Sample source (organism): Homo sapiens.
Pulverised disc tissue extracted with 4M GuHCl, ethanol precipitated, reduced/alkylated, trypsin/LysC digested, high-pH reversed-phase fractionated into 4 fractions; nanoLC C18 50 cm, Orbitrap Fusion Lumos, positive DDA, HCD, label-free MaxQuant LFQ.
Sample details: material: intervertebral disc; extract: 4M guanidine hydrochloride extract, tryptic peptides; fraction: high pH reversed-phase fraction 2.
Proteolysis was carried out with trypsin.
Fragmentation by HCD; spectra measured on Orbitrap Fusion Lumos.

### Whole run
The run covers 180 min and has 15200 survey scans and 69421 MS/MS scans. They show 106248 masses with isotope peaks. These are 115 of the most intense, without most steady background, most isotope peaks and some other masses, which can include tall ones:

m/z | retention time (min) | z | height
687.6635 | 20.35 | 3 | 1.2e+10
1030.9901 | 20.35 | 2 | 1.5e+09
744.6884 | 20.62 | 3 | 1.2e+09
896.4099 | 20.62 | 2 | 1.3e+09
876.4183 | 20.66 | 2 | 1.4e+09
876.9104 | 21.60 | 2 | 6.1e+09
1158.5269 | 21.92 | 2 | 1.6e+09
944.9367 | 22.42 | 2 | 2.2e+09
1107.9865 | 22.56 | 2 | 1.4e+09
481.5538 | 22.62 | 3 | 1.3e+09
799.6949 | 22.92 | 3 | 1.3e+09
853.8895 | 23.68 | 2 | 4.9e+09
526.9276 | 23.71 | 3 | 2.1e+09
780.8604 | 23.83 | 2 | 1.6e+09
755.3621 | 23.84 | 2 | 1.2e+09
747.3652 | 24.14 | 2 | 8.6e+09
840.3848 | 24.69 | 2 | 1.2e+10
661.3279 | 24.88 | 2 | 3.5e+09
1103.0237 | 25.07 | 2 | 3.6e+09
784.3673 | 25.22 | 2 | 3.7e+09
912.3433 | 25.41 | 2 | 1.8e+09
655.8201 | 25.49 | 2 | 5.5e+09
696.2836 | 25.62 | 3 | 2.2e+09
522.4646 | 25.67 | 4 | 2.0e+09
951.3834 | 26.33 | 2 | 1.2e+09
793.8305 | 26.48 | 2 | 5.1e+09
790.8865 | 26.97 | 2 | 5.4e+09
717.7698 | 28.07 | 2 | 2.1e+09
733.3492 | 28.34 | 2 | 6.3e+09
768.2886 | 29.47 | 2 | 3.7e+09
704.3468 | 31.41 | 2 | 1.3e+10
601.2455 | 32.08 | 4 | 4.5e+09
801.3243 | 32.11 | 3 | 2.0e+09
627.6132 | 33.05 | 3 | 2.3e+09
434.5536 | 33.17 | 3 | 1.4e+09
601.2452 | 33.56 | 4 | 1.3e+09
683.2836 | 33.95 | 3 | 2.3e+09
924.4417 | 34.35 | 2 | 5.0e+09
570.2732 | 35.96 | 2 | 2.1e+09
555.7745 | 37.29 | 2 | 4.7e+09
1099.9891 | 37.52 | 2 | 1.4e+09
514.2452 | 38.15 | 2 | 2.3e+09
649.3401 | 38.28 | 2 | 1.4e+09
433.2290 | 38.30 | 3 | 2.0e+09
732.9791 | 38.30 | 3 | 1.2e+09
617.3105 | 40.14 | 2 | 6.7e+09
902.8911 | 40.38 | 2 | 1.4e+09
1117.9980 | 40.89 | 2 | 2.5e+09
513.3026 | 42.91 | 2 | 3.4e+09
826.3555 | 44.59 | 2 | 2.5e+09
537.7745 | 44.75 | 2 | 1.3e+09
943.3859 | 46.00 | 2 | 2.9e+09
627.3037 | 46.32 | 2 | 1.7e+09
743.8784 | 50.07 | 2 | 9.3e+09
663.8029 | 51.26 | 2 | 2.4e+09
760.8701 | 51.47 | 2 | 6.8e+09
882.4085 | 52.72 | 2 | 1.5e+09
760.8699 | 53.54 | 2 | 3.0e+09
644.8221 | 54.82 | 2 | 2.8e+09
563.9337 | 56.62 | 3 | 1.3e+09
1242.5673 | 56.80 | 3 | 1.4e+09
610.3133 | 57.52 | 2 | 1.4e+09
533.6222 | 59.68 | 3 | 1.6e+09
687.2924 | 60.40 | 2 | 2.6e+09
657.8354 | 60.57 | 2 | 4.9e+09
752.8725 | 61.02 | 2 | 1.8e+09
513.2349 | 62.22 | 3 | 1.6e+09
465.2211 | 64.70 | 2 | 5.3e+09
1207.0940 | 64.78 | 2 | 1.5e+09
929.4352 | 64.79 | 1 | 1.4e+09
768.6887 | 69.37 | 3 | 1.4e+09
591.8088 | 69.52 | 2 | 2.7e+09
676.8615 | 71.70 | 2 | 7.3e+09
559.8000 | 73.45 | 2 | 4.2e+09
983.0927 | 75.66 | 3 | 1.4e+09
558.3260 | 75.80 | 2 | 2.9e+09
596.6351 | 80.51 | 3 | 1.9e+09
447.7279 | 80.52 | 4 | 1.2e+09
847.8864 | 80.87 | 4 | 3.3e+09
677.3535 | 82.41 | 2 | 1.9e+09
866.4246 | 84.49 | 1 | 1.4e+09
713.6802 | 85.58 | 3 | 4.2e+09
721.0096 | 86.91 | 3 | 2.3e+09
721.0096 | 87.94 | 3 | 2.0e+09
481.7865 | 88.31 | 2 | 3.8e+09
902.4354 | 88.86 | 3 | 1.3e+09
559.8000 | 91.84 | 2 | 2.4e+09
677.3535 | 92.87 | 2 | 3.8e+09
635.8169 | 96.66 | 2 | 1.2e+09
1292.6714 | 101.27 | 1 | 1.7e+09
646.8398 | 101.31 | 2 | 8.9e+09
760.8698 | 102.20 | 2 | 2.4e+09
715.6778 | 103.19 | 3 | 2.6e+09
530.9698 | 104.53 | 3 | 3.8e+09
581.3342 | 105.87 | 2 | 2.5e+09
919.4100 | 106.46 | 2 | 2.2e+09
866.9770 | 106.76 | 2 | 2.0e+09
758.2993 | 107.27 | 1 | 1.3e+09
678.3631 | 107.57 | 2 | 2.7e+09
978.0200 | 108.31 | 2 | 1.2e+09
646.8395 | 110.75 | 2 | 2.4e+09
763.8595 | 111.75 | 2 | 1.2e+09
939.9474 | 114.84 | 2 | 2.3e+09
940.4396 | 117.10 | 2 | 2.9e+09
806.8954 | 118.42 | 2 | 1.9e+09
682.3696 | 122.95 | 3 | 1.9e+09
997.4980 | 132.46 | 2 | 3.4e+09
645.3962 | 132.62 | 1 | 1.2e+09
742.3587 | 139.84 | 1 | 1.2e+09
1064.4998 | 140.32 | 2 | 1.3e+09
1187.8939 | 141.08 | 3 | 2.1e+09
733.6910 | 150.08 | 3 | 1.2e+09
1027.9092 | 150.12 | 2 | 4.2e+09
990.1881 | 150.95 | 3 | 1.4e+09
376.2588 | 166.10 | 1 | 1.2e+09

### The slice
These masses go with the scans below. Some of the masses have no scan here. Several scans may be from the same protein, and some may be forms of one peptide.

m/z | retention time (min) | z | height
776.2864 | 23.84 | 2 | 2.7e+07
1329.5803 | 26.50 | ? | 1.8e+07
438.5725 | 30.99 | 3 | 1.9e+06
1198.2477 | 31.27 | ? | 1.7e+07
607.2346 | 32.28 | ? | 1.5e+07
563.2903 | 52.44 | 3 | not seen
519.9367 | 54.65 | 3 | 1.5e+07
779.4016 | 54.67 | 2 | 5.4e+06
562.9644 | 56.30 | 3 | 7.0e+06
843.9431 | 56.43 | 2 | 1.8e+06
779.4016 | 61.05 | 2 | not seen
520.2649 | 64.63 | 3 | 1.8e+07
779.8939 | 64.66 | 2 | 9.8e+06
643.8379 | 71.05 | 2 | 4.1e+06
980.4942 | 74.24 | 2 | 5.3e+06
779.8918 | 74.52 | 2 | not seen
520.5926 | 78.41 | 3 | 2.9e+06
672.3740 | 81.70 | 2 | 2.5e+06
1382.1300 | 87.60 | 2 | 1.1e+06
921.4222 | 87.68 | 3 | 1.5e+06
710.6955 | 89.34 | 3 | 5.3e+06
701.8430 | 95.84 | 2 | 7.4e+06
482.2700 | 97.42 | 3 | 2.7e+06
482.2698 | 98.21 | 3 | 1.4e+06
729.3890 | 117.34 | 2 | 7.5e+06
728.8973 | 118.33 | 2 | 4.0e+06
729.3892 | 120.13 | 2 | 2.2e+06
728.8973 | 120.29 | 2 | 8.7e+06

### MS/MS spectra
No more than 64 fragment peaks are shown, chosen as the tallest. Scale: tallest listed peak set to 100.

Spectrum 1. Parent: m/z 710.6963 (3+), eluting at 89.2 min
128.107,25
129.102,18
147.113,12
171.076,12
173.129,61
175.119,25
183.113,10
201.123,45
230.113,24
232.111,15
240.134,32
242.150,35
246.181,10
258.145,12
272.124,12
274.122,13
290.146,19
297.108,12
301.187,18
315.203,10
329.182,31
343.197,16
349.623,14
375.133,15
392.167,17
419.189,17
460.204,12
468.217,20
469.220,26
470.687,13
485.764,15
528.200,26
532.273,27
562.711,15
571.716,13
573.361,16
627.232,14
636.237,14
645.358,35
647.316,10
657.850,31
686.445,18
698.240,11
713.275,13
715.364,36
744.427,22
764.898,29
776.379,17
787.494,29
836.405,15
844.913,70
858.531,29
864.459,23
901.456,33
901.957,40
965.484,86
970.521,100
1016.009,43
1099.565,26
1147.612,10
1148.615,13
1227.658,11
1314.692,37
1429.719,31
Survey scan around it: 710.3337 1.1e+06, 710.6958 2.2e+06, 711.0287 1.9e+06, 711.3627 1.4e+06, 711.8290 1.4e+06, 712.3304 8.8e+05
Marked peaks: 173.129 (a2); 175.119 (y1); 183.113 (b2-H2O); 201.123 (b2); 230.113 (int TGA); 240.134 (b3-H2O); 242.150 (int GAI); 258.145 (b3); 274.122 (int IC[Carbamidomethyl]); 290.146 (y2); 301.187 (a4); 329.182 (b4); 343.197 (int TGAI); 375.133 (int C[Carbamidomethyl]VN[Deamidated]); 419.189 (y3); 460.204 (int N[Deamidated]SKE); 485.764 (y8++); 532.273 (y4); 645.358 (y5); 657.850 (y11++); 715.364 (y12++); 744.427 (y6); 764.898 (y13++); 836.405 (y14-NH3++); 844.913 (y14++); 901.456 (y15++); 901.957 (y15++ 13C); 965.484 (y17++); 970.521 (y8); 1016.009 (y18++); 1099.565 (y9); 1227.658 (y10); 1314.692 (y11); 1429.719 (y12)
What it could be:
* VTGAIC[Carbamidomethyl]VN[Deamidated]SKEPEVLLEN[Deamidated]R | high

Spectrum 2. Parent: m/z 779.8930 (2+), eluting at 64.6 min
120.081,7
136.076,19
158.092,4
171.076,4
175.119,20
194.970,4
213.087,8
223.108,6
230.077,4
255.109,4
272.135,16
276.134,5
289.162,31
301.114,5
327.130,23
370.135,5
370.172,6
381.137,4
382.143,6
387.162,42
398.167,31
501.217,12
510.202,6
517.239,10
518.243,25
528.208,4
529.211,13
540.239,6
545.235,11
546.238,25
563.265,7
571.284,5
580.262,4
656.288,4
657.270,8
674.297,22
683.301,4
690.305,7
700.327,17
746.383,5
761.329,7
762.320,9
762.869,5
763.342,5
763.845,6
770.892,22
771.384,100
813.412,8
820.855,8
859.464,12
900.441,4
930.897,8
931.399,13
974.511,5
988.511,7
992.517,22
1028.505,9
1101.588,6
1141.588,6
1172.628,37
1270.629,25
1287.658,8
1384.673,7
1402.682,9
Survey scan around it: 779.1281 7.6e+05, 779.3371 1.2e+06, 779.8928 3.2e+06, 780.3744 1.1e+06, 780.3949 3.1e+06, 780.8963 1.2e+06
Marked peaks: 158.092 (y1-NH3); 175.119 (y1); 255.109 (b2-NH3); 272.135 (b2); 289.162 (y2); 370.135 (b3-NH3); 387.162 (b3); 571.284 (b5); 683.301 (b6-NH3); 700.327 (b6); 746.383 (y6); 770.892 (precursor-H2O++); 771.384 (precursor-NH3++); 813.412 (b7); 859.464 (y7); 900.441 (b8); 988.511 (y8); 1028.505 (b9); 1101.588 (y9); 1141.588 (b10); 1172.628 (y10); 1270.629 (b11); 1287.658 (y11); 1384.673 (b12); 1402.682 (y12)
What it could be:
* RDN[Deamidated]ALELSQLENR | high

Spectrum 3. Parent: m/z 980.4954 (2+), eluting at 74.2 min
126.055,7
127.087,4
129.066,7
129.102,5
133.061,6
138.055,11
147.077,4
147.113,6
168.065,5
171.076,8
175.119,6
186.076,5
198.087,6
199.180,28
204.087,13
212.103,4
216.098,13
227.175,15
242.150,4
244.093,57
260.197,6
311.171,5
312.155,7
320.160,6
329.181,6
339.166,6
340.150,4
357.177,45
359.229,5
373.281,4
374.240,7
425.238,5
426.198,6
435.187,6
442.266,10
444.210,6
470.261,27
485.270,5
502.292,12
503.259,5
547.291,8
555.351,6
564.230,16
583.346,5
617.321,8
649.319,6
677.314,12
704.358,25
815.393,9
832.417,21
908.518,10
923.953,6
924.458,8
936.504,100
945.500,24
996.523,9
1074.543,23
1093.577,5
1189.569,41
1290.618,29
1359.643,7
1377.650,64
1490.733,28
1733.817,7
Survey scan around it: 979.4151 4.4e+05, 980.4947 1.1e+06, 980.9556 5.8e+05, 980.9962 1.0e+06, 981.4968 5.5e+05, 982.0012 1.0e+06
Marked peaks: 129.102 (y1-H2O); 147.113 (y1); 198.087 (int QS-H2O); 199.180 (a2); 216.098 (int QS); 227.175 (b2); 242.150 (int QI); 244.093 (int N[Deamidated]Q); 260.197 (y2); 311.171 (int QIS-H2O); 329.181 (int QIS); 357.177 (int IN[Deamidated]Q); 374.240 (y3); 442.266 (a4); 444.210 (int N[Deamidated]QIS); 470.261 (b4); 485.270 (y4-NH3); 555.351 (a5); 583.346 (b5); 617.321 (y5); 704.358 (y6); 815.393 (y7-NH3); 832.417 (y7); 923.953 (y16++); 924.458 (y16++ 13C); 945.500 (y8); 1074.543 (y9); 1189.569 (y10); 1290.618 (y11); 1359.643 (y12-H2O); 1377.650 (y12); 1490.733 (y13); 1733.817 (y15)
What it could be:
* IIN[Deamidated]QISTN[Deamidated]EIQSDQNLK | medium
* IINQ[Deamidated]ISTN[Deamidated]EIQSDQNLK | very low
Same sequence; the site is what is uncertain.

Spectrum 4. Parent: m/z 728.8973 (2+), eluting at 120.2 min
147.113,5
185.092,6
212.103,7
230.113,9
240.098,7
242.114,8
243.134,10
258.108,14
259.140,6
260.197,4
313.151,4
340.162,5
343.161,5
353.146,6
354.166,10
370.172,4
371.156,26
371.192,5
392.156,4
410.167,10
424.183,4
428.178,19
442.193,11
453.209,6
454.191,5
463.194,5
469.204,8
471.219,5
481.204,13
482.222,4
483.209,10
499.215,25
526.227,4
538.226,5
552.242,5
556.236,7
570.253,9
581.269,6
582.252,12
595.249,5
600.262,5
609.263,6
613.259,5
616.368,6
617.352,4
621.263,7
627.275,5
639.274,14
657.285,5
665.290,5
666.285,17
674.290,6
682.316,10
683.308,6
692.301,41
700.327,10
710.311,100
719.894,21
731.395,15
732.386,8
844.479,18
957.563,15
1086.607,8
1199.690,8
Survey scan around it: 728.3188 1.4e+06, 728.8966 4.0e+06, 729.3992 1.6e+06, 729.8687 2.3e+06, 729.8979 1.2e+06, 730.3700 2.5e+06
Marked peaks: 147.113 (y1); 230.113 (a2); 240.098 (b2-H2O); 258.108 (b2); 260.197 (y2); 343.161 (int LN[Deamidated]N); 354.166 (b3-NH3); 371.192 (b3); 482.222 (b4-H2O); 483.209 (b4-NH3); 616.368 (y5); 719.894 (precursor-H2O++); 731.395 (y6); 844.479 (y7); 957.563 (y8); 1086.607 (y9); 1199.690 (y10)
What it could be:
* QELELLN[Deamidated]NELLK | low
* QELELLNN[Deamidated]ELLK | low
Same sequence; the site is what is uncertain.

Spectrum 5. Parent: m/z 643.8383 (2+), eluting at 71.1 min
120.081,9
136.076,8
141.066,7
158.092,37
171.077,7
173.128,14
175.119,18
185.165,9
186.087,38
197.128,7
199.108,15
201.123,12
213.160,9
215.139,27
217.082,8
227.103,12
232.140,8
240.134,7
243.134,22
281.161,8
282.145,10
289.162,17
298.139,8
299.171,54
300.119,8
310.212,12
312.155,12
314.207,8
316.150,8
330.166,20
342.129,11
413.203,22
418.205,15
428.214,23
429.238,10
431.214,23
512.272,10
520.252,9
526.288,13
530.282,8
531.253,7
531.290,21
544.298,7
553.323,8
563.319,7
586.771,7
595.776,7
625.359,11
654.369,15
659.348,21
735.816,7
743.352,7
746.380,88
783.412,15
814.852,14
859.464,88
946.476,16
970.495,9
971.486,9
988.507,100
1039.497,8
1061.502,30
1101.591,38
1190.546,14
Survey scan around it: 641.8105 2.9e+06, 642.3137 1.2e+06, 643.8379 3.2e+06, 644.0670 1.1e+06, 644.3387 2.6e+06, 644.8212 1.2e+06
Against scan 2, the neutral mass is about 272.11 Da lighter. The peaks in common include that scan's y1, y2, y6, y7, y8 and y9. Moved by the same mass: that scan's b5 to 299.171 (b3 here), b6 to 428.214 (b4 here).
Marked peaks: 158.092 (a2); 173.128 (int LS-CO); 175.119 (y1); 186.087 (b2); 201.123 (int LS); 215.139 (int LE-CO); 243.134 (int LE); 281.161 (b3-H2O); 282.145 (b3-NH3); 289.162 (y2); 299.171 (b3); 312.155 (int ELS-H2O); 330.166 (int ELS); 418.205 (y3); 428.214 (b4); 531.290 (y4); 659.348 (y5); 746.380 (y6); 859.464 (y7); 970.495 (y8-H2O); 971.486 (y8-NH3); 988.507 (y8); 1101.591 (y9)
What it could be:
* NALELSQLENR | high

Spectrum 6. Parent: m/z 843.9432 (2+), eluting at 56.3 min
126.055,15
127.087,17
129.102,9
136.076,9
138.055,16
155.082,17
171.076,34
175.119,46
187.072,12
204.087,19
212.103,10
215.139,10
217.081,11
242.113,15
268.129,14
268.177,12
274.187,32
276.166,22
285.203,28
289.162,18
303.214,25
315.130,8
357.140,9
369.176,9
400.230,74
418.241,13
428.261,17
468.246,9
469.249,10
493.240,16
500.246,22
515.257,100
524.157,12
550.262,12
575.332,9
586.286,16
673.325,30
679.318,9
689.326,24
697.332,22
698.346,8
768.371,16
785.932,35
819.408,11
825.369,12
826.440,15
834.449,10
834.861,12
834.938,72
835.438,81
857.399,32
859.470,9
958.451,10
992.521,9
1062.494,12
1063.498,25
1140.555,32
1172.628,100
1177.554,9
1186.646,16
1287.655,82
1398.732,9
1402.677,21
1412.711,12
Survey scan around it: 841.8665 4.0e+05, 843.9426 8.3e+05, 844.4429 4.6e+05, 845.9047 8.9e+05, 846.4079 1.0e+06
Relative to scan 2, this peptide measures about 128.10 Da heavier. The peaks in common include that scan's y1, y2, y7, y10, y11 and y12. Shifted by that mass: that scan's b2 to 400.230 (b3 here), b3 to 515.257 (b4 here), b11 to 1398.732 (b12 here).
Marked peaks: 175.119 (y1); 187.072 (int N[Deamidated]A); 268.177 (b2-NH3); 285.203 (b2); 289.162 (y2); 400.230 (b3); 515.257 (b4); 834.938 (precursor-H2O++); 835.438 (precursor-H2O++ 13C); 859.470 (y7); 1172.628 (y10); 1287.655 (y11); 1398.732 (b12); 1402.677 (y12)
What it could be:
* KRDN[Deamidated]ALELSQLENR | high

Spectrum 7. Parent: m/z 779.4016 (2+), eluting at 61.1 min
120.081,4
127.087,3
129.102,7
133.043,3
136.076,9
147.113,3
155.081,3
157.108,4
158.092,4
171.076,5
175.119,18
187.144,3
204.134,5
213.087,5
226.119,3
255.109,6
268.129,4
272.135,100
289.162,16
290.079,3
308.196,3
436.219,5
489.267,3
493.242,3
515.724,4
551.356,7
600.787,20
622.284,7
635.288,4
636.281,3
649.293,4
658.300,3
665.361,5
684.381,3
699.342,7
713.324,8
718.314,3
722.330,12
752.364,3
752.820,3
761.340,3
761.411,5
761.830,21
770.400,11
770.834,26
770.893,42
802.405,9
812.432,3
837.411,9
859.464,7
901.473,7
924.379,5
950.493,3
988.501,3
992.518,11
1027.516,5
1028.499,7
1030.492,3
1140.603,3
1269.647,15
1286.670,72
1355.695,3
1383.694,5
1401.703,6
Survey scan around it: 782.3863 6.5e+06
Against scan 2, the neutral mass is about 0.98 Da lighter. Recurring here: scan 2's b2, y1, y2, y7 and y8. Moved by the same mass: scan 2's b6 to 699.342, b7 to 812.432, b9 to 1027.516, b10 to 1140.603, b11 to 1269.647.
Marked peaks: 157.108 (y1-H2O); 158.092 (y1-NH3); 175.119 (y1); 255.109 (b2-NH3); 272.135 (b2); 289.162 (y2); 699.342 (b6); 770.400 (precursor-H2O++); 770.893 (precursor-NH3++); 812.432 (b7); 859.464 (y7); 988.501 (y8); 1027.516 (b9); 1140.603 (b10); 1269.647 (b11); 1286.670 (y11); 1355.695 (a12); 1383.694 (b12); 1401.703 (y12)
What it could be:
* RDNALELSQLENR | high

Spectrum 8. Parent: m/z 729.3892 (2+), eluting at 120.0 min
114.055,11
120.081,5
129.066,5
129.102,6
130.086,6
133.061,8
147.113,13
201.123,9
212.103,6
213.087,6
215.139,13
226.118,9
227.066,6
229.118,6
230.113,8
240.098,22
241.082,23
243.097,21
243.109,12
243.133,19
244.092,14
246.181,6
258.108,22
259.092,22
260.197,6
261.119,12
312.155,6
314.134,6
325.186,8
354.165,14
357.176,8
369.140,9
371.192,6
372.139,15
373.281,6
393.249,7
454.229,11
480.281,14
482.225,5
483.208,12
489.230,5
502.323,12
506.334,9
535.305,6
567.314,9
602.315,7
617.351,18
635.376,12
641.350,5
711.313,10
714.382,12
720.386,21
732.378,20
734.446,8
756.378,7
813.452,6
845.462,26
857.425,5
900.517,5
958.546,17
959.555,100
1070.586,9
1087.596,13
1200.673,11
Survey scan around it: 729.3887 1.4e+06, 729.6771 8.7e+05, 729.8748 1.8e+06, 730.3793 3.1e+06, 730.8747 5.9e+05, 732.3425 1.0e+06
Marked peaks: 129.102 (y1-H2O); 130.086 (y1-NH3); 147.113 (y1); 230.113 (a2); 240.098 (b2-H2O); 241.082 (b2-NH3); 258.108 (b2); 260.197 (y2); 354.165 (b3-NH3); 371.192 (b3); 373.281 (y3); 482.225 (b4-H2O); 483.208 (b4-NH3); 502.323 (y4); 617.351 (y5); 720.386 (precursor-H2O++); 732.378 (y6); 845.462 (y7); 958.546 (y8); 1087.596 (y9); 1200.673 (y10)
What it could be:
* QELELLN[Deamidated]N[Deamidated]ELLK | high

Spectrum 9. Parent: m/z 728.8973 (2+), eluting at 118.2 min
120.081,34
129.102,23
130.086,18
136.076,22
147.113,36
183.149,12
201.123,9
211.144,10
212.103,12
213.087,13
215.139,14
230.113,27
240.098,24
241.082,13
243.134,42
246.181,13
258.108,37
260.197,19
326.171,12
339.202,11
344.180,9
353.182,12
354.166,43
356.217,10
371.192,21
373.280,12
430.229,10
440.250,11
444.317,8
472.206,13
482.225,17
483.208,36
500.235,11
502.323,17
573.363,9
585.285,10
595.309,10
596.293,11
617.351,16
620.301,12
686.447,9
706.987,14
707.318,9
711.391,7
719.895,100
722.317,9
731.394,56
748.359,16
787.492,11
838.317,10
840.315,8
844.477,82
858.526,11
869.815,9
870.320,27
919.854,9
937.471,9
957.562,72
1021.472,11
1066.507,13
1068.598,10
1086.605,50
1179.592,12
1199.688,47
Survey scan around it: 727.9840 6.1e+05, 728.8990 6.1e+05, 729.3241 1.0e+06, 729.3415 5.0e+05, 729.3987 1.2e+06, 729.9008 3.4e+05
Against scan 8, the neutral mass is about 0.98 Da lighter. Recurring here: scan 8's b2, b3, y1, y2, y3, y4 and y5. Moved by the same mass: scan 8's y6 to 731.394, y7 to 844.477, y8 to 957.562, y9 to 1086.605, y10 to 1199.688.
Marked peaks: 129.102 (y1-H2O); 130.086 (y1-NH3); 147.113 (y1); 215.139 (int EL-CO); 230.113 (a2); 240.098 (b2-H2O); 241.082 (b2-NH3); 243.134 (int EL); 258.108 (b2); 260.197 (y2); 353.182 (b3-H2O); 354.166 (b3-NH3); 356.217 (int LEL); 371.192 (b3); 373.280 (y3); 472.206 (int LNN[Deamidated]E); 482.225 (b4-H2O); 483.208 (b4-NH3); 500.235 (b4); 502.323 (y4); 595.309 (b5-H2O); 596.293 (b5-NH3); 617.351 (y5); 719.895 (precursor-H2O++); 731.394 (y6); 844.477 (y7); 937.471 (b8-H2O); 957.562 (y8); 1066.507 (b9-H2O); 1068.598 (y9-H2O); 1086.605 (y9); 1179.592 (b10-H2O); 1199.688 (y10)
What it could be:
* QELELLNN[Deamidated]ELLK | high

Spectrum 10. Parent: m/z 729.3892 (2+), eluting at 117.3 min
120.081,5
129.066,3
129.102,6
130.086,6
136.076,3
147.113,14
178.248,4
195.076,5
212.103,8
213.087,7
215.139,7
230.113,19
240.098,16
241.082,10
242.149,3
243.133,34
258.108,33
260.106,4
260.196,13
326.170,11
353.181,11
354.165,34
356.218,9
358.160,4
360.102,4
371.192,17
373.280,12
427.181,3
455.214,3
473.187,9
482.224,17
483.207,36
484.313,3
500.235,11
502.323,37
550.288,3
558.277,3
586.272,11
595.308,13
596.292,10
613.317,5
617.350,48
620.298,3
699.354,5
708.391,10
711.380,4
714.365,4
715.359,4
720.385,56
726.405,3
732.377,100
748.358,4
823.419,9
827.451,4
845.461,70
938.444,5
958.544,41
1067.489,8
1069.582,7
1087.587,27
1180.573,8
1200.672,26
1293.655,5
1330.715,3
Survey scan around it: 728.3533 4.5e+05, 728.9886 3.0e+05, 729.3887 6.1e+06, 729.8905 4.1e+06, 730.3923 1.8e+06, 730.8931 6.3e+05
Same precursor as scan 8, but 3 min earlier. Shared peaks include scan 8's y3, y4, y5, y6, y7, y8, y9 and y10.
Marked peaks: 129.102 (y1-H2O); 130.086 (y1-NH3); 147.113 (y1); 215.139 (int EL-CO); 230.113 (a2); 240.098 (b2-H2O); 241.082 (b2-NH3); 243.133 (int EL); 258.108 (b2); 260.196 (y2); 353.181 (b3-H2O); 354.165 (b3-NH3); 356.218 (int LEL); 358.160 (int N[Deamidated]EL); 360.102 (int N[Deamidated]N[Deamidated]E); 371.192 (b3); 373.280 (y3); 473.187 (int LN[Deamidated]N[Deamidated]E); 482.224 (b4-H2O); 483.207 (b4-NH3); 484.313 (y4-H2O); 500.235 (b4); 502.323 (y4); 595.308 (b5-H2O); 596.292 (b5-NH3); 613.317 (b5); 617.350 (y5); 708.391 (b6-H2O); 714.365 (y6-H2O); 720.385 (precursor-H2O++); 726.405 (b6); 732.377 (y6); 823.419 (b7-H2O); 827.451 (y7-H2O); 845.461 (y7); 938.444 (b8-H2O); 958.544 (y8); 1067.489 (b9-H2O); 1069.582 (y9-H2O); 1087.587 (y9); 1180.573 (b10-H2O); 1200.672 (y10); 1293.655 (b11-H2O)
What it could be:
* QELELLN[Deamidated]N[Deamidated]ELLK | high

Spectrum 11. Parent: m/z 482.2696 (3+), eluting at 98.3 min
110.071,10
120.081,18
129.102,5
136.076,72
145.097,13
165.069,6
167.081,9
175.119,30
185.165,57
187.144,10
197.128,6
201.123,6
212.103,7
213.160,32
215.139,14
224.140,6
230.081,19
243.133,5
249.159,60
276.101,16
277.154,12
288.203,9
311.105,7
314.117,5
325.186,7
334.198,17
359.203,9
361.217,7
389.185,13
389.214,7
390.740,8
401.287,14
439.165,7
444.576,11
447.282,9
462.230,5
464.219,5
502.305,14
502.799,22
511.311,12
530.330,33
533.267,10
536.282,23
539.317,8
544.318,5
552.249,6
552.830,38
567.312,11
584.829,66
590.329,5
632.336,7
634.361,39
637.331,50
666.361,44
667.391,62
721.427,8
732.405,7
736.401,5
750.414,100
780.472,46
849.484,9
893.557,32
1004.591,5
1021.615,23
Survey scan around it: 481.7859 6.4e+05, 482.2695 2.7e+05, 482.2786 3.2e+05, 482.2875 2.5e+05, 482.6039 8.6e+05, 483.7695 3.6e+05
Marked peaks: 110.071 (immonium H); 136.076 (immonium Y); 175.119 (y1); 215.139 (int EI-CO); 243.133 (int EI); 249.159 (a2); 276.101 (int M[Oxidation]Q); 277.154 (b2); 288.203 (y2); 311.105 (int YM[Oxidation]); 334.198 (y5++); 389.185 (int M[Oxidation]QL); 390.740 (y6++); 401.287 (y3); 439.165 (int YM[Oxidation]Q); 444.576 (y10+++); 447.282 (y7++); 502.305 (y8-H2O++); 502.799 (y8-NH3++); 511.311 (y8++); 530.330 (y4); 552.249 (b4); 552.830 (y9-CH4SO++); 584.829 (y9++); 634.361 (y10-CH4SO++); 666.361 (y10++); 667.391 (y5); 780.472 (y6); 893.557 (y7); 1004.591 (y8-NH3); 1021.615 (y8)
What it could be:
* LYM[Oxidation]QLLHEIIR | high

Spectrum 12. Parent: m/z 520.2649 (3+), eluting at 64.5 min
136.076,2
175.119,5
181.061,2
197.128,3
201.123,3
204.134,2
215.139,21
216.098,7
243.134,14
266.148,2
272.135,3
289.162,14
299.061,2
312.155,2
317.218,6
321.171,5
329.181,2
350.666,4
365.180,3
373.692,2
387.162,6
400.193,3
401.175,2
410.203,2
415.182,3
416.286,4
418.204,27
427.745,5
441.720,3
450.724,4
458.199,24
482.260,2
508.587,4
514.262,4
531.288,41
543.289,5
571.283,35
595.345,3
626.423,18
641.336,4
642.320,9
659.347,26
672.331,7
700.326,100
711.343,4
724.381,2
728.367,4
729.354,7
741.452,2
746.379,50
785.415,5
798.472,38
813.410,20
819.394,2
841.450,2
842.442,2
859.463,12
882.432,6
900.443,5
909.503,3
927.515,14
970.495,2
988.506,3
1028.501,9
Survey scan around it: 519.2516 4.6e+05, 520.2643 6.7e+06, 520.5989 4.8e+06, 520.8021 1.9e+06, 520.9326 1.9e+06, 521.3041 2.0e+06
The same neutral mass as scan 2, in a different charge state and at about the same time. The peaks in common include scan 2's b7, b8, b9, y1, y2, y6, y7 and y8.
Marked peaks: 175.119 (y1); 201.123 (int LS); 215.139 (int LE-CO); 216.098 (int SQ); 243.134 (int LE); 266.148 (y4++); 272.135 (b2); 289.162 (y2); 321.171 (y5-H2O++); 329.181 (int LSQ); 350.666 (b6++); 365.180 (y6-NH3++); 373.692 (y6++); 387.162 (b3); 400.193 (y3-H2O); 401.175 (y3-NH3); 415.182 (int DN[Deamidated]AL); 418.204 (y3); 441.720 (b8-H2O++); 450.724 (b8++); 458.199 (b4); 514.262 (precursor-H2O+++); 531.288 (y4); 543.289 (a5); 571.283 (b5); 641.336 (y5-H2O); 642.320 (y5-NH3); 659.347 (y5); 672.331 (a6); 700.326 (b6); 728.367 (y6-H2O); 729.354 (y6-NH3); 746.379 (y6); 785.415 (a7); 813.410 (b7); 841.450 (y7-H2O); 842.442 (y7-NH3); 859.463 (y7); 882.432 (b8-H2O); 900.443 (b8); 970.495 (y8-H2O); 988.506 (y8); 1028.501 (b9)
What it could be:
* RDN[Deamidated]ALELSQLENR | high

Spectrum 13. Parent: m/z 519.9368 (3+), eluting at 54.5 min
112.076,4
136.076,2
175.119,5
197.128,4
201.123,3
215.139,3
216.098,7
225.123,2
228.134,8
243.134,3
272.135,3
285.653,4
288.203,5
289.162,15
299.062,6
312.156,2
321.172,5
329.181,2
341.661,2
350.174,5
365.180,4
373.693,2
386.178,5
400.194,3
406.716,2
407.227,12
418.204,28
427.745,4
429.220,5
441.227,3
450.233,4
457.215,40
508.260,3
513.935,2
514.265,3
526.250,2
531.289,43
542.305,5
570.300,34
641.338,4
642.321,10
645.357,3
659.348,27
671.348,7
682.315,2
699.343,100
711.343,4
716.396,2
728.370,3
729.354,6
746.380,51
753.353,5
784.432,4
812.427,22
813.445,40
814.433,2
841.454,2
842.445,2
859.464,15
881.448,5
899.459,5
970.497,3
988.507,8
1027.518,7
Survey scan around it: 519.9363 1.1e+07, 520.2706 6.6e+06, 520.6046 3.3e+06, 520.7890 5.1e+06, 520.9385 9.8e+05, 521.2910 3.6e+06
Same neutral mass as scan 7, at another charge, but 7 min earlier. Shared peaks include scan 7's b2, b6, b7, b9, y1, y2, y7 and y8.
Marked peaks: 175.119 (y1); 201.123 (int LS); 215.139 (int LE-CO); 216.098 (int SQ); 225.123 (int LE-H2O); 243.134 (int LE); 272.135 (b2); 285.653 (b5++); 289.162 (y2); 321.172 (y5-H2O++); 329.181 (int LSQ); 341.661 (b6-NH3++); 350.174 (b6++); 365.180 (y6-NH3++); 373.693 (y6++); 386.178 (b3); 400.194 (y3-H2O); 406.716 (b7++); 418.204 (y3); 429.220 (a4); 441.227 (b8-H2O++); 450.233 (b8++); 457.215 (b4); 513.935 (precursor-H2O+++); 514.265 (b9++); 531.289 (y4); 542.305 (a5); 570.300 (b5); 641.338 (y5-H2O); 642.321 (y5-NH3); 659.348 (y5); 671.348 (a6); 682.315 (b6-NH3); 699.343 (b6); 728.370 (y6-H2O); 729.354 (y6-NH3); 746.380 (y6); 784.432 (a7); 812.427 (b7); 841.454 (y7-H2O); 842.445 (y7-NH3); 859.464 (y7); 881.448 (b8-H2O); 899.459 (b8); 970.497 (y8-H2O); 988.507 (y8); 1027.518 (b9)
What it could be:
* RDNALELSQLENR | high

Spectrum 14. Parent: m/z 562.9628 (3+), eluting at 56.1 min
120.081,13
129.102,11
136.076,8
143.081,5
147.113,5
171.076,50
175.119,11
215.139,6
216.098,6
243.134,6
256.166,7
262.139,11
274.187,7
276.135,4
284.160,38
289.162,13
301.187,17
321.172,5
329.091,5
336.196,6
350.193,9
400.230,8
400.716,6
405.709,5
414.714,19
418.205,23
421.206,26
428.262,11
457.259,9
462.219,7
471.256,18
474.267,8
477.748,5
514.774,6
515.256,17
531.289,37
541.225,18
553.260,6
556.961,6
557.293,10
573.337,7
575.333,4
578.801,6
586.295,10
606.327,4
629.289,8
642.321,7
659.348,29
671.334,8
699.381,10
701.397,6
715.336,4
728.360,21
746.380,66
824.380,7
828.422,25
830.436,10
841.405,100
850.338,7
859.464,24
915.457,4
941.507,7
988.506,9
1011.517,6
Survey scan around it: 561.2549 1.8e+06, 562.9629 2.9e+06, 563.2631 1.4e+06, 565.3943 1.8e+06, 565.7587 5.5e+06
Same neutral mass as scan 6, at another charge and at about the same time. Recurring here: scan 6's b3, b4, y1, y2 and y7.
Marked peaks: 175.119 (y1); 215.139 (int LE-CO); 216.098 (int SQ); 243.134 (int LE); 289.162 (y2); 321.172 (y5-H2O++); 350.193 (b6++); 400.230 (b3); 405.709 (b7-H2O++); 414.714 (b7++); 418.205 (y3); 471.256 (b8++); 514.774 (b9++); 515.256 (b4); 531.289 (y4); 556.961 (precursor-H2O+++); 557.293 (precursor-NH3+++); 578.801 (b10++); 586.295 (b5); 642.321 (y5-NH3); 659.348 (y5); 699.381 (b6); 746.380 (y6); 828.422 (b7); 859.464 (y7); 941.507 (b8); 988.506 (y8); 1011.517 (b9-NH3)
What it could be:
* KRDN[Deamidated]ALELSQLENR | high

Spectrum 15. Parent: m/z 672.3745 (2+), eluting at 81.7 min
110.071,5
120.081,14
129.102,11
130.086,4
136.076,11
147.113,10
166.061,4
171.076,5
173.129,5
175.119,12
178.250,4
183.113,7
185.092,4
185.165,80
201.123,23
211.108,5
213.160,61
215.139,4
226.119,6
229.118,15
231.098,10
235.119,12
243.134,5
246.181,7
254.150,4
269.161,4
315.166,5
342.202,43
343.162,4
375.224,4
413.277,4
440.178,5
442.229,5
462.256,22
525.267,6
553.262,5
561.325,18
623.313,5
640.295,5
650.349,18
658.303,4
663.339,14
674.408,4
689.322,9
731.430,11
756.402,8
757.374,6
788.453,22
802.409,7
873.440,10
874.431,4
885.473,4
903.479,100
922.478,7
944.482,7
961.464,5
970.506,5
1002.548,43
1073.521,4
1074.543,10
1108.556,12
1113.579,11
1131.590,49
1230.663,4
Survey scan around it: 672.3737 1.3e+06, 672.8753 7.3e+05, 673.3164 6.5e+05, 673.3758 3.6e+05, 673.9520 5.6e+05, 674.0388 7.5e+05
Marked peaks: 129.102 (y1-H2O); 130.086 (y1-NH3); 147.113 (y1); 185.165 (a2); 201.123 (int VE-CO); 211.108 (int VE-H2O); 213.160 (b2); 229.118 (int VE); 246.181 (y2); 342.202 (b3); 343.162 (int DGGI); 375.224 (y3); 462.256 (y4); 561.325 (y5); 674.408 (y6); 731.430 (y7); 788.453 (y8); 885.473 (y9-H2O); 903.479 (y9); 1002.548 (y10); 1113.579 (y11-H2O); 1131.590 (y11); 1230.663 (y12)
What it could be:
* LVEVDGGIVSEVK | high

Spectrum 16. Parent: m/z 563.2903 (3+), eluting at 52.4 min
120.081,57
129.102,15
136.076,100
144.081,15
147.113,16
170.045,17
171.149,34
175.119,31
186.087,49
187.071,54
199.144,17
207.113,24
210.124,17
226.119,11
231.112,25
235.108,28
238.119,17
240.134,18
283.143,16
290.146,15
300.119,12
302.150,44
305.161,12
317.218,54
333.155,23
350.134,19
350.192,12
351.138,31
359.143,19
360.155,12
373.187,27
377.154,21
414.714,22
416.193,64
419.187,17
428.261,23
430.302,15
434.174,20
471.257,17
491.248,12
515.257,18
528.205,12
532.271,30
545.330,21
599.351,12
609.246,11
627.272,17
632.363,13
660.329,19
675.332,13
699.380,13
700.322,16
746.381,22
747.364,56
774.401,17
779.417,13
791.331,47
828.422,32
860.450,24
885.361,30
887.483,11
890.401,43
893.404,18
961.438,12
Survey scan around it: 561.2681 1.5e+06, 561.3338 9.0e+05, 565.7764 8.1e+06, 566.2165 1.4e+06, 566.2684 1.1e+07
Against scan 6, the neutral mass is about 0.98 Da heavier. Recurring here: that scan's b4 and y1. Shifted by that mass: scan 6's y2 to 290.146, y7 to 860.450.
Marked peaks: 175.119 (y1); 290.146 (y2); 350.192 (b6++); 414.714 (b7++); 419.187 (y3); 471.257 (b8++); 515.257 (b4); 532.271 (y4); 660.329 (y5); 699.380 (b6); 747.364 (y6); 828.422 (b7); 860.450 (y7)
What it could be:
* KRDN[Deamidated]ALELSQLEN[Deamidated]R | high

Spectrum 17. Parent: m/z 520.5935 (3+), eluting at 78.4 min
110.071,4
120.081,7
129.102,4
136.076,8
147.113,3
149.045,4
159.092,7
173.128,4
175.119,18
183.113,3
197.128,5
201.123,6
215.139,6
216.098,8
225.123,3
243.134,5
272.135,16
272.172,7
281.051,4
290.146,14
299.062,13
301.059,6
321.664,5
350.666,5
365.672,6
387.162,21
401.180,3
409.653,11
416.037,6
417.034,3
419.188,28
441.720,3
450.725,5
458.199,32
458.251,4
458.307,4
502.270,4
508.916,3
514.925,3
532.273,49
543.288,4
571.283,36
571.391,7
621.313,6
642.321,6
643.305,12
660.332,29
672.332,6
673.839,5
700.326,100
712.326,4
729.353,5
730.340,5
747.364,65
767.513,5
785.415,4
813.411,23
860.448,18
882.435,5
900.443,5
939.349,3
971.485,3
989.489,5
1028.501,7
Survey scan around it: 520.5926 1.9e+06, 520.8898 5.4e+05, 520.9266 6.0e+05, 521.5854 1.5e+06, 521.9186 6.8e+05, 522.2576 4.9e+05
Relative to scan 12, the neutral mass is about 0.99 Da heavier. Recurring here: that scan's b5, b6, b6++, b7, b8, b8++, b9 and y1. Shifted by that mass: scan 12's y2 to 290.146, y3 to 419.188, y4 to 532.273, y5 to 660.332, y6 to 747.364.
Marked peaks: 173.128 (int LS-CO); 175.119 (y1); 183.113 (int LS-H2O); 201.123 (int LS); 215.139 (int LE-CO); 216.098 (int SQ); 225.123 (int LE-H2O); 243.134 (int LE); 272.135 (b2); 290.146 (y2); 321.664 (y5-H2O++); 350.666 (b6++); 365.672 (y6-NH3++); 387.162 (b3); 401.180 (y3-H2O); 419.188 (y3); 441.720 (b8-H2O++); 450.725 (b8++); 458.199 (b4); 532.273 (y4); 543.288 (a5); 571.283 (b5); 642.321 (y5-H2O); 643.305 (y5-NH3); 660.332 (y5); 672.332 (a6); 700.326 (b6); 729.353 (y6-H2O); 730.340 (y6-NH3); 747.364 (y6); 785.415 (a7); 813.411 (b7); 860.448 (y7); 882.435 (b8-H2O); 900.443 (b8); 971.485 (y8-H2O); 989.489 (y8); 1028.501 (b9)
What it could be:
* RDN[Deamidated]ALELSQLEN[Deamidated]R | high

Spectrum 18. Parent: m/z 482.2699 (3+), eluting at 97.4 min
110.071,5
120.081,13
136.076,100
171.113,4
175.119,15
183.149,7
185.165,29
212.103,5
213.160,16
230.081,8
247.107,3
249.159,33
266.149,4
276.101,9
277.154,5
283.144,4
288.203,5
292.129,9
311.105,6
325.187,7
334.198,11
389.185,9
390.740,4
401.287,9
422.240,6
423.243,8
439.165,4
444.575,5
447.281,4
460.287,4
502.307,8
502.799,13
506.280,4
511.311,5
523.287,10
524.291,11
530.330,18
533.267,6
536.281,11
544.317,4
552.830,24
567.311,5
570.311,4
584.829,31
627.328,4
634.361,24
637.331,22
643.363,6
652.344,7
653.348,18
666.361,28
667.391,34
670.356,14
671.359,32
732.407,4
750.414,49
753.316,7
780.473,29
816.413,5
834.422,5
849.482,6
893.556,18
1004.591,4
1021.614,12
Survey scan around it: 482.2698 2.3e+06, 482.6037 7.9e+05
Same precursor as scan 11. Recurring here: scan 11's y6++, y7, y7++, y8, y8++, y9++, y10++ and y10+++.
Marked peaks: 110.071 (immonium H); 136.076 (immonium Y); 175.119 (y1); 249.159 (a2); 276.101 (int M[Oxidation]Q); 277.154 (b2); 288.203 (y2); 311.105 (int YM[Oxidation]); 334.198 (y5++); 389.185 (int M[Oxidation]QL); 390.740 (y6++); 401.287 (y3); 439.165 (int YM[Oxidation]Q); 444.575 (y10+++); 447.281 (y7++); 502.307 (y8-H2O++); 502.799 (y8-NH3++); 511.311 (y8++); 530.330 (y4); 552.830 (y9-CH4SO++); 584.829 (y9++); 627.328 (b10-NH3++); 634.361 (y10-CH4SO++); 666.361 (y10++); 667.391 (y5); 780.473 (y6); 893.556 (y7); 1004.591 (y8-NH3); 1021.614 (y8)
What it could be:
* LYM[Oxidation]QLLHEIIR | high

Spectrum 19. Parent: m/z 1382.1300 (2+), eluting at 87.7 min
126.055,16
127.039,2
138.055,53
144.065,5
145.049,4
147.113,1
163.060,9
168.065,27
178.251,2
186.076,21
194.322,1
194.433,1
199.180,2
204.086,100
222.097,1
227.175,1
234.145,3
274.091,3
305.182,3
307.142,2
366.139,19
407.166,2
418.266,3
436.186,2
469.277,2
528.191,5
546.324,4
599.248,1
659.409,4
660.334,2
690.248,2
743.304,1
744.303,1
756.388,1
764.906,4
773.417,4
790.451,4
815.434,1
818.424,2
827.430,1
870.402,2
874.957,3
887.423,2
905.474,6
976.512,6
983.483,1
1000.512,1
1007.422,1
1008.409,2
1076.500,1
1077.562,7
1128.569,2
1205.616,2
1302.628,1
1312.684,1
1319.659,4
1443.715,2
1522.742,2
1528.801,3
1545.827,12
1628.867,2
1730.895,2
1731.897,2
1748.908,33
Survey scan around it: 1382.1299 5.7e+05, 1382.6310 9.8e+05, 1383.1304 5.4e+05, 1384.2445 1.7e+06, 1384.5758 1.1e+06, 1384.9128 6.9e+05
Marked peaks: 138.055 (HexNAc fragment); 144.065 (HexNAc fragment); 147.113 (y1); 168.065 (HexNAc-2H2O); 186.076 (HexNAc-H2O); 199.180 (a2); 204.086 (HexNAc); 227.175 (b2); 234.145 (y2); 305.182 (y3); 366.139 (HexHexNAc); 418.266 (y4); 469.277 (b4); 528.191 (Hex2HexNAc); 546.324 (y5); 659.409 (y6); 660.334 (y12++); 756.388 (b7); 773.417 (y7-NH3); 790.451 (y7); 870.402 (b8-NH3); 874.957 (Y1++); 887.423 (b8); 905.474 (y8); 976.512 (y9); 983.483 (b9-NH3); 1000.512 (b9); 1077.562 (y10); 1128.569 (b10); 1205.616 (y11); 1302.628 (y12-NH3); 1312.684 (b12); 1319.659 (y12); 1545.827 (Y0); 1748.908 (Y1)
What it could be:
* ILN[Glycan:HexNAc2Hex5]QTADMLQLASK selected as M+1 | fairly high

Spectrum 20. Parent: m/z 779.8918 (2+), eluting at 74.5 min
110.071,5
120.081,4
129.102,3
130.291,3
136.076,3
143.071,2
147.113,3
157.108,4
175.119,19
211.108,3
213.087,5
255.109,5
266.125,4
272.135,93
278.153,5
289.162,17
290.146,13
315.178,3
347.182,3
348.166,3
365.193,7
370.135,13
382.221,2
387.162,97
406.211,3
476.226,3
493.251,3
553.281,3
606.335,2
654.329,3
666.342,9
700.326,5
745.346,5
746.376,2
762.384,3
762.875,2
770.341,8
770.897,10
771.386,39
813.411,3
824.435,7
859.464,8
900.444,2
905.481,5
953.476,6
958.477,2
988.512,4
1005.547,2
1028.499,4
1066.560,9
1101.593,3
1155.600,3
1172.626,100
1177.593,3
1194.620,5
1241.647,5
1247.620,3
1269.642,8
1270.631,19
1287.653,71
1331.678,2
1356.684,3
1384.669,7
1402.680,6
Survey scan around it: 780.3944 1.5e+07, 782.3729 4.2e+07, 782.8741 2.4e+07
The same precursor as scan 2, but 10 min later. Recurring here: scan 2's y2, y6, y7, y8, y9, y10, y11 and y12.
Marked peaks: 157.108 (y1-H2O); 175.119 (y1); 255.109 (b2-NH3); 272.135 (b2); 289.162 (y2); 370.135 (b3-NH3); 387.162 (b3); 700.326 (b6); 746.376 (y6); 771.386 (precursor-NH3++); 813.411 (b7); 859.464 (y7); 900.444 (b8); 988.512 (y8); 1028.499 (b9); 1101.593 (y9); 1155.600 (y10-NH3); 1172.626 (y10); 1269.642 (y11-H2O); 1270.631 (b11); 1287.653 (y11); 1384.669 (b12); 1402.680 (y12)
What it could be:
* RDN[Deamidated]ALELSQLENR | high

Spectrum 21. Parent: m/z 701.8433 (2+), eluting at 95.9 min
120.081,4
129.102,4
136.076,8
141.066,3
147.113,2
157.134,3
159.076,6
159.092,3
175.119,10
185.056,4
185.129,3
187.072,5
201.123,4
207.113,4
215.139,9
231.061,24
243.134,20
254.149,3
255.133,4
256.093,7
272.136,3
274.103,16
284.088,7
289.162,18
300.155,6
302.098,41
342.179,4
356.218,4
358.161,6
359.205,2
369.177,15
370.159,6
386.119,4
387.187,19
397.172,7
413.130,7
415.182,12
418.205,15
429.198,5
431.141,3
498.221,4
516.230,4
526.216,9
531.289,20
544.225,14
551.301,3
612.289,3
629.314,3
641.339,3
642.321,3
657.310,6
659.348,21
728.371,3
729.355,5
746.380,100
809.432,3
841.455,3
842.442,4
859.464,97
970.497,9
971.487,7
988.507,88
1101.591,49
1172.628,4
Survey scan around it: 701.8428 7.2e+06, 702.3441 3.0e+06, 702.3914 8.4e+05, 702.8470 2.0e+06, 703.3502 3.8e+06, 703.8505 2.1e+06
Against scan 20, this peptide measures about 156.10 Da lighter. The peaks in common include scan 20's y1, y2, y6, y7, y8, y9 and y10. Moved by the same mass: scan 20's b3 to 231.061 (b2 here), b6 to 544.225 (b5 here), b7 to 657.310 (b6 here).
Marked peaks: 157.134 (int AL-CO); 159.076 (int N[Deamidated]A-CO); 175.119 (y1); 185.129 (int AL); 187.072 (int N[Deamidated]A); 201.123 (int LS); 215.139 (int LE-CO); 231.061 (b2); 243.134 (int LE); 272.136 (y2-NH3); 274.103 (a3); 284.088 (b3-H2O); 289.162 (y2); 300.155 (int N[Deamidated]AL); 302.098 (b3); 356.218 (int LEL); 387.187 (a4); 397.172 (b4-H2O); 415.182 (b4); 418.205 (y3); 429.198 (int N[Deamidated]ALE); 516.230 (a5); 526.216 (b5-H2O); 531.289 (y4); 544.225 (b5); 551.301 (y9++); 629.314 (a6); 641.339 (y5-H2O); 642.321 (y5-NH3); 657.310 (b6); 659.348 (y5); 728.371 (y6-H2O); 729.355 (y6-NH3); 746.380 (y6); 841.455 (y7-H2O); 842.442 (y7-NH3); 859.464 (y7); 970.497 (y8-H2O); 971.487 (y8-NH3); 988.507 (y8); 1101.591 (y9); 1172.628 (y10)
What it could be:
* DN[Deamidated]ALELSQLENR | high

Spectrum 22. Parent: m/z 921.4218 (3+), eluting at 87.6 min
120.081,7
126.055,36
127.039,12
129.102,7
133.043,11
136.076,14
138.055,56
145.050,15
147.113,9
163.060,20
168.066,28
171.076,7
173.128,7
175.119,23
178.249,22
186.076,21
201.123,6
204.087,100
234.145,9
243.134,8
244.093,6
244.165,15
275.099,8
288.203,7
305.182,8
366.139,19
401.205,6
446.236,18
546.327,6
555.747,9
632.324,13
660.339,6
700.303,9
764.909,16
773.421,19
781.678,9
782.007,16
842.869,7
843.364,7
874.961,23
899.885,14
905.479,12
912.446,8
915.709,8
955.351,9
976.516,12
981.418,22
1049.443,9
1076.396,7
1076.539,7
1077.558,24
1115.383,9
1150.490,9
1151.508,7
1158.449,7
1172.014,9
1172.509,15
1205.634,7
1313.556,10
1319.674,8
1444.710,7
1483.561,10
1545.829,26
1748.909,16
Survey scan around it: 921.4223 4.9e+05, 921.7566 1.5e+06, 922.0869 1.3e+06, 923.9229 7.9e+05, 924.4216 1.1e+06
Marked peaks: 129.102 (y1-H2O); 138.055 (HexNAc fragment); 147.113 (y1); 168.066 (HexNAc-2H2O); 186.076 (HexNAc-H2O); 201.123 (y4-NH3++); 204.087 (HexNAc); 234.145 (y2); 305.182 (y3); 366.139 (HexHexNAc); 546.327 (y5); 660.339 (y12++); 773.421 (y7-NH3); 874.961 (Y1++); 905.479 (y8); 976.516 (y9); 1077.558 (y10); 1205.634 (y11); 1319.674 (y12); 1545.829 (Y0); 1748.909 (Y1)
What it could be:
* ILN[Glycan:HexNAc2Hex5]QTADMLQLASK | fairly high

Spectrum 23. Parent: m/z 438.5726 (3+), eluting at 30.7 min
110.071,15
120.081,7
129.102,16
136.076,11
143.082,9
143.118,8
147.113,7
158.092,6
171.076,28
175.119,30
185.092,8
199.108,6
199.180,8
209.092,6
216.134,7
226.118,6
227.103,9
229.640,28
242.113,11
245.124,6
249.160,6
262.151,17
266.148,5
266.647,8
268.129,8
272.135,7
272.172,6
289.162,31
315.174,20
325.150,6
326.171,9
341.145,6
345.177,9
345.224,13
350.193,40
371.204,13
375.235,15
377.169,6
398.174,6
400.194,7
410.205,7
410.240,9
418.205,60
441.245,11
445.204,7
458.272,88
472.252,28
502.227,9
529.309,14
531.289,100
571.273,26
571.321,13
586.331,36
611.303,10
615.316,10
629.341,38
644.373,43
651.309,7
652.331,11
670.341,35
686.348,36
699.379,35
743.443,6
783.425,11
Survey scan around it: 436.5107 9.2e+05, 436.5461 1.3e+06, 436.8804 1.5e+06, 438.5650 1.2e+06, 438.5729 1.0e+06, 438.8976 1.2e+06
Marked peaks: 158.092 (y1-NH3); 175.119 (y1); 199.108 (b2-NH3); 216.134 (b2); 266.148 (y4++); 272.135 (y2-NH3); 289.162 (y2); 326.171 (int PEV); 345.177 (b3); 400.194 (y3-H2O); 418.205 (y3); 531.289 (y4); 571.273 (b5); 644.373 (y5); 652.331 (b6-H2O); 670.341 (b6); 743.443 (y6); 783.425 (b7)
What it could be:
* SKEPEVLLENR | high

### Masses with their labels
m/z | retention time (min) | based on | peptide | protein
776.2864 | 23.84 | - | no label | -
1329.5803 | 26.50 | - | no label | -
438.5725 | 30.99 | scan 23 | SKEPEVLLENR | ANGPTL2
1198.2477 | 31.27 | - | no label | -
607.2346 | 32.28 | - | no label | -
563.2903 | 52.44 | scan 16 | KRDN[Deamidated]ALELSQLEN[Deamidated]R | ANGPTL2
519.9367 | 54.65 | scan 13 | RDNALELSQLENR | ANGPTL2
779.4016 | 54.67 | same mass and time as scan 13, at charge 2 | RDNALELSQLENR | ANGPTL2
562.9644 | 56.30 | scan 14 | KRDN[Deamidated]ALELSQLENR | ANGPTL2
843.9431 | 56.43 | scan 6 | KRDN[Deamidated]ALELSQLENR | ANGPTL2
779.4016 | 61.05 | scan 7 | RDNALELSQLENR | ANGPTL2
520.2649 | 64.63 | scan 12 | RDN[Deamidated]ALELSQLENR | ANGPTL2
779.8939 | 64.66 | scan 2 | RDN[Deamidated]ALELSQLENR | ANGPTL2
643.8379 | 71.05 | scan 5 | NALELSQLENR | ANGPTL2
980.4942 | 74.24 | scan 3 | IIN[Deamidated]QISTN[Deamidated]EIQSDQNLK (site uncertain) | ANGPTL2
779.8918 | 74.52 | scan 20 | RDN[Deamidated]ALELSQLENR | ANGPTL2
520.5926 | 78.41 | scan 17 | RDN[Deamidated]ALELSQLEN[Deamidated]R | ANGPTL2
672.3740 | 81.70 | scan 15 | LVEVDGGIVSEVK | ANGPTL2
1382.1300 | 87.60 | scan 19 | ILN[Glycan:HexNAc2Hex5]QTADMLQLASK selected as M+1 | ANGPTL2
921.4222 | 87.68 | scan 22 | ILN[Glycan:HexNAc2Hex5]QTADMLQLASK | ANGPTL2
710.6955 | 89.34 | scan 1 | VTGAIC[Carbamidomethyl]VN[Deamidated]SKEPEVLLEN[Deamidated]R | ANGPTL2
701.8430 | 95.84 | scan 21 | DN[Deamidated]ALELSQLENR | ANGPTL2
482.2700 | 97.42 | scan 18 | LYM[Oxidation]QLLHEIIR | ANGPTL2 (or a close relative)
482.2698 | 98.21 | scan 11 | LYM[Oxidation]QLLHEIIR | ANGPTL2 (or a close relative)
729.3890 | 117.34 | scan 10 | QELELLN[Deamidated]N[Deamidated]ELLK | ANGPTL2
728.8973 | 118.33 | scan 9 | QELELLNN[Deamidated]ELLK | ANGPTL2
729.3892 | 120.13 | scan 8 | QELELLN[Deamidated]N[Deamidated]ELLK | ANGPTL2
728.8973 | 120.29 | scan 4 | QELELLN[Deamidated]NELLK (site uncertain) | ANGPTL2

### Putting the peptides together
- Scans 1, 2, 3, 4, 5, 6, 7, 8, 9, 10, 11, 12, 13, 14, 15, 16, 17, 18, 19, 20, 21, 22 and 23: 11 peptides of Angiopoietin-related protein 2 (ANGPTL2, Q9UKU9). These scans cover residues 65-83, 87-98, 109-121, 137-175 and 233-249 of its 493 residues. 1 of the peptides could also come from a close relative.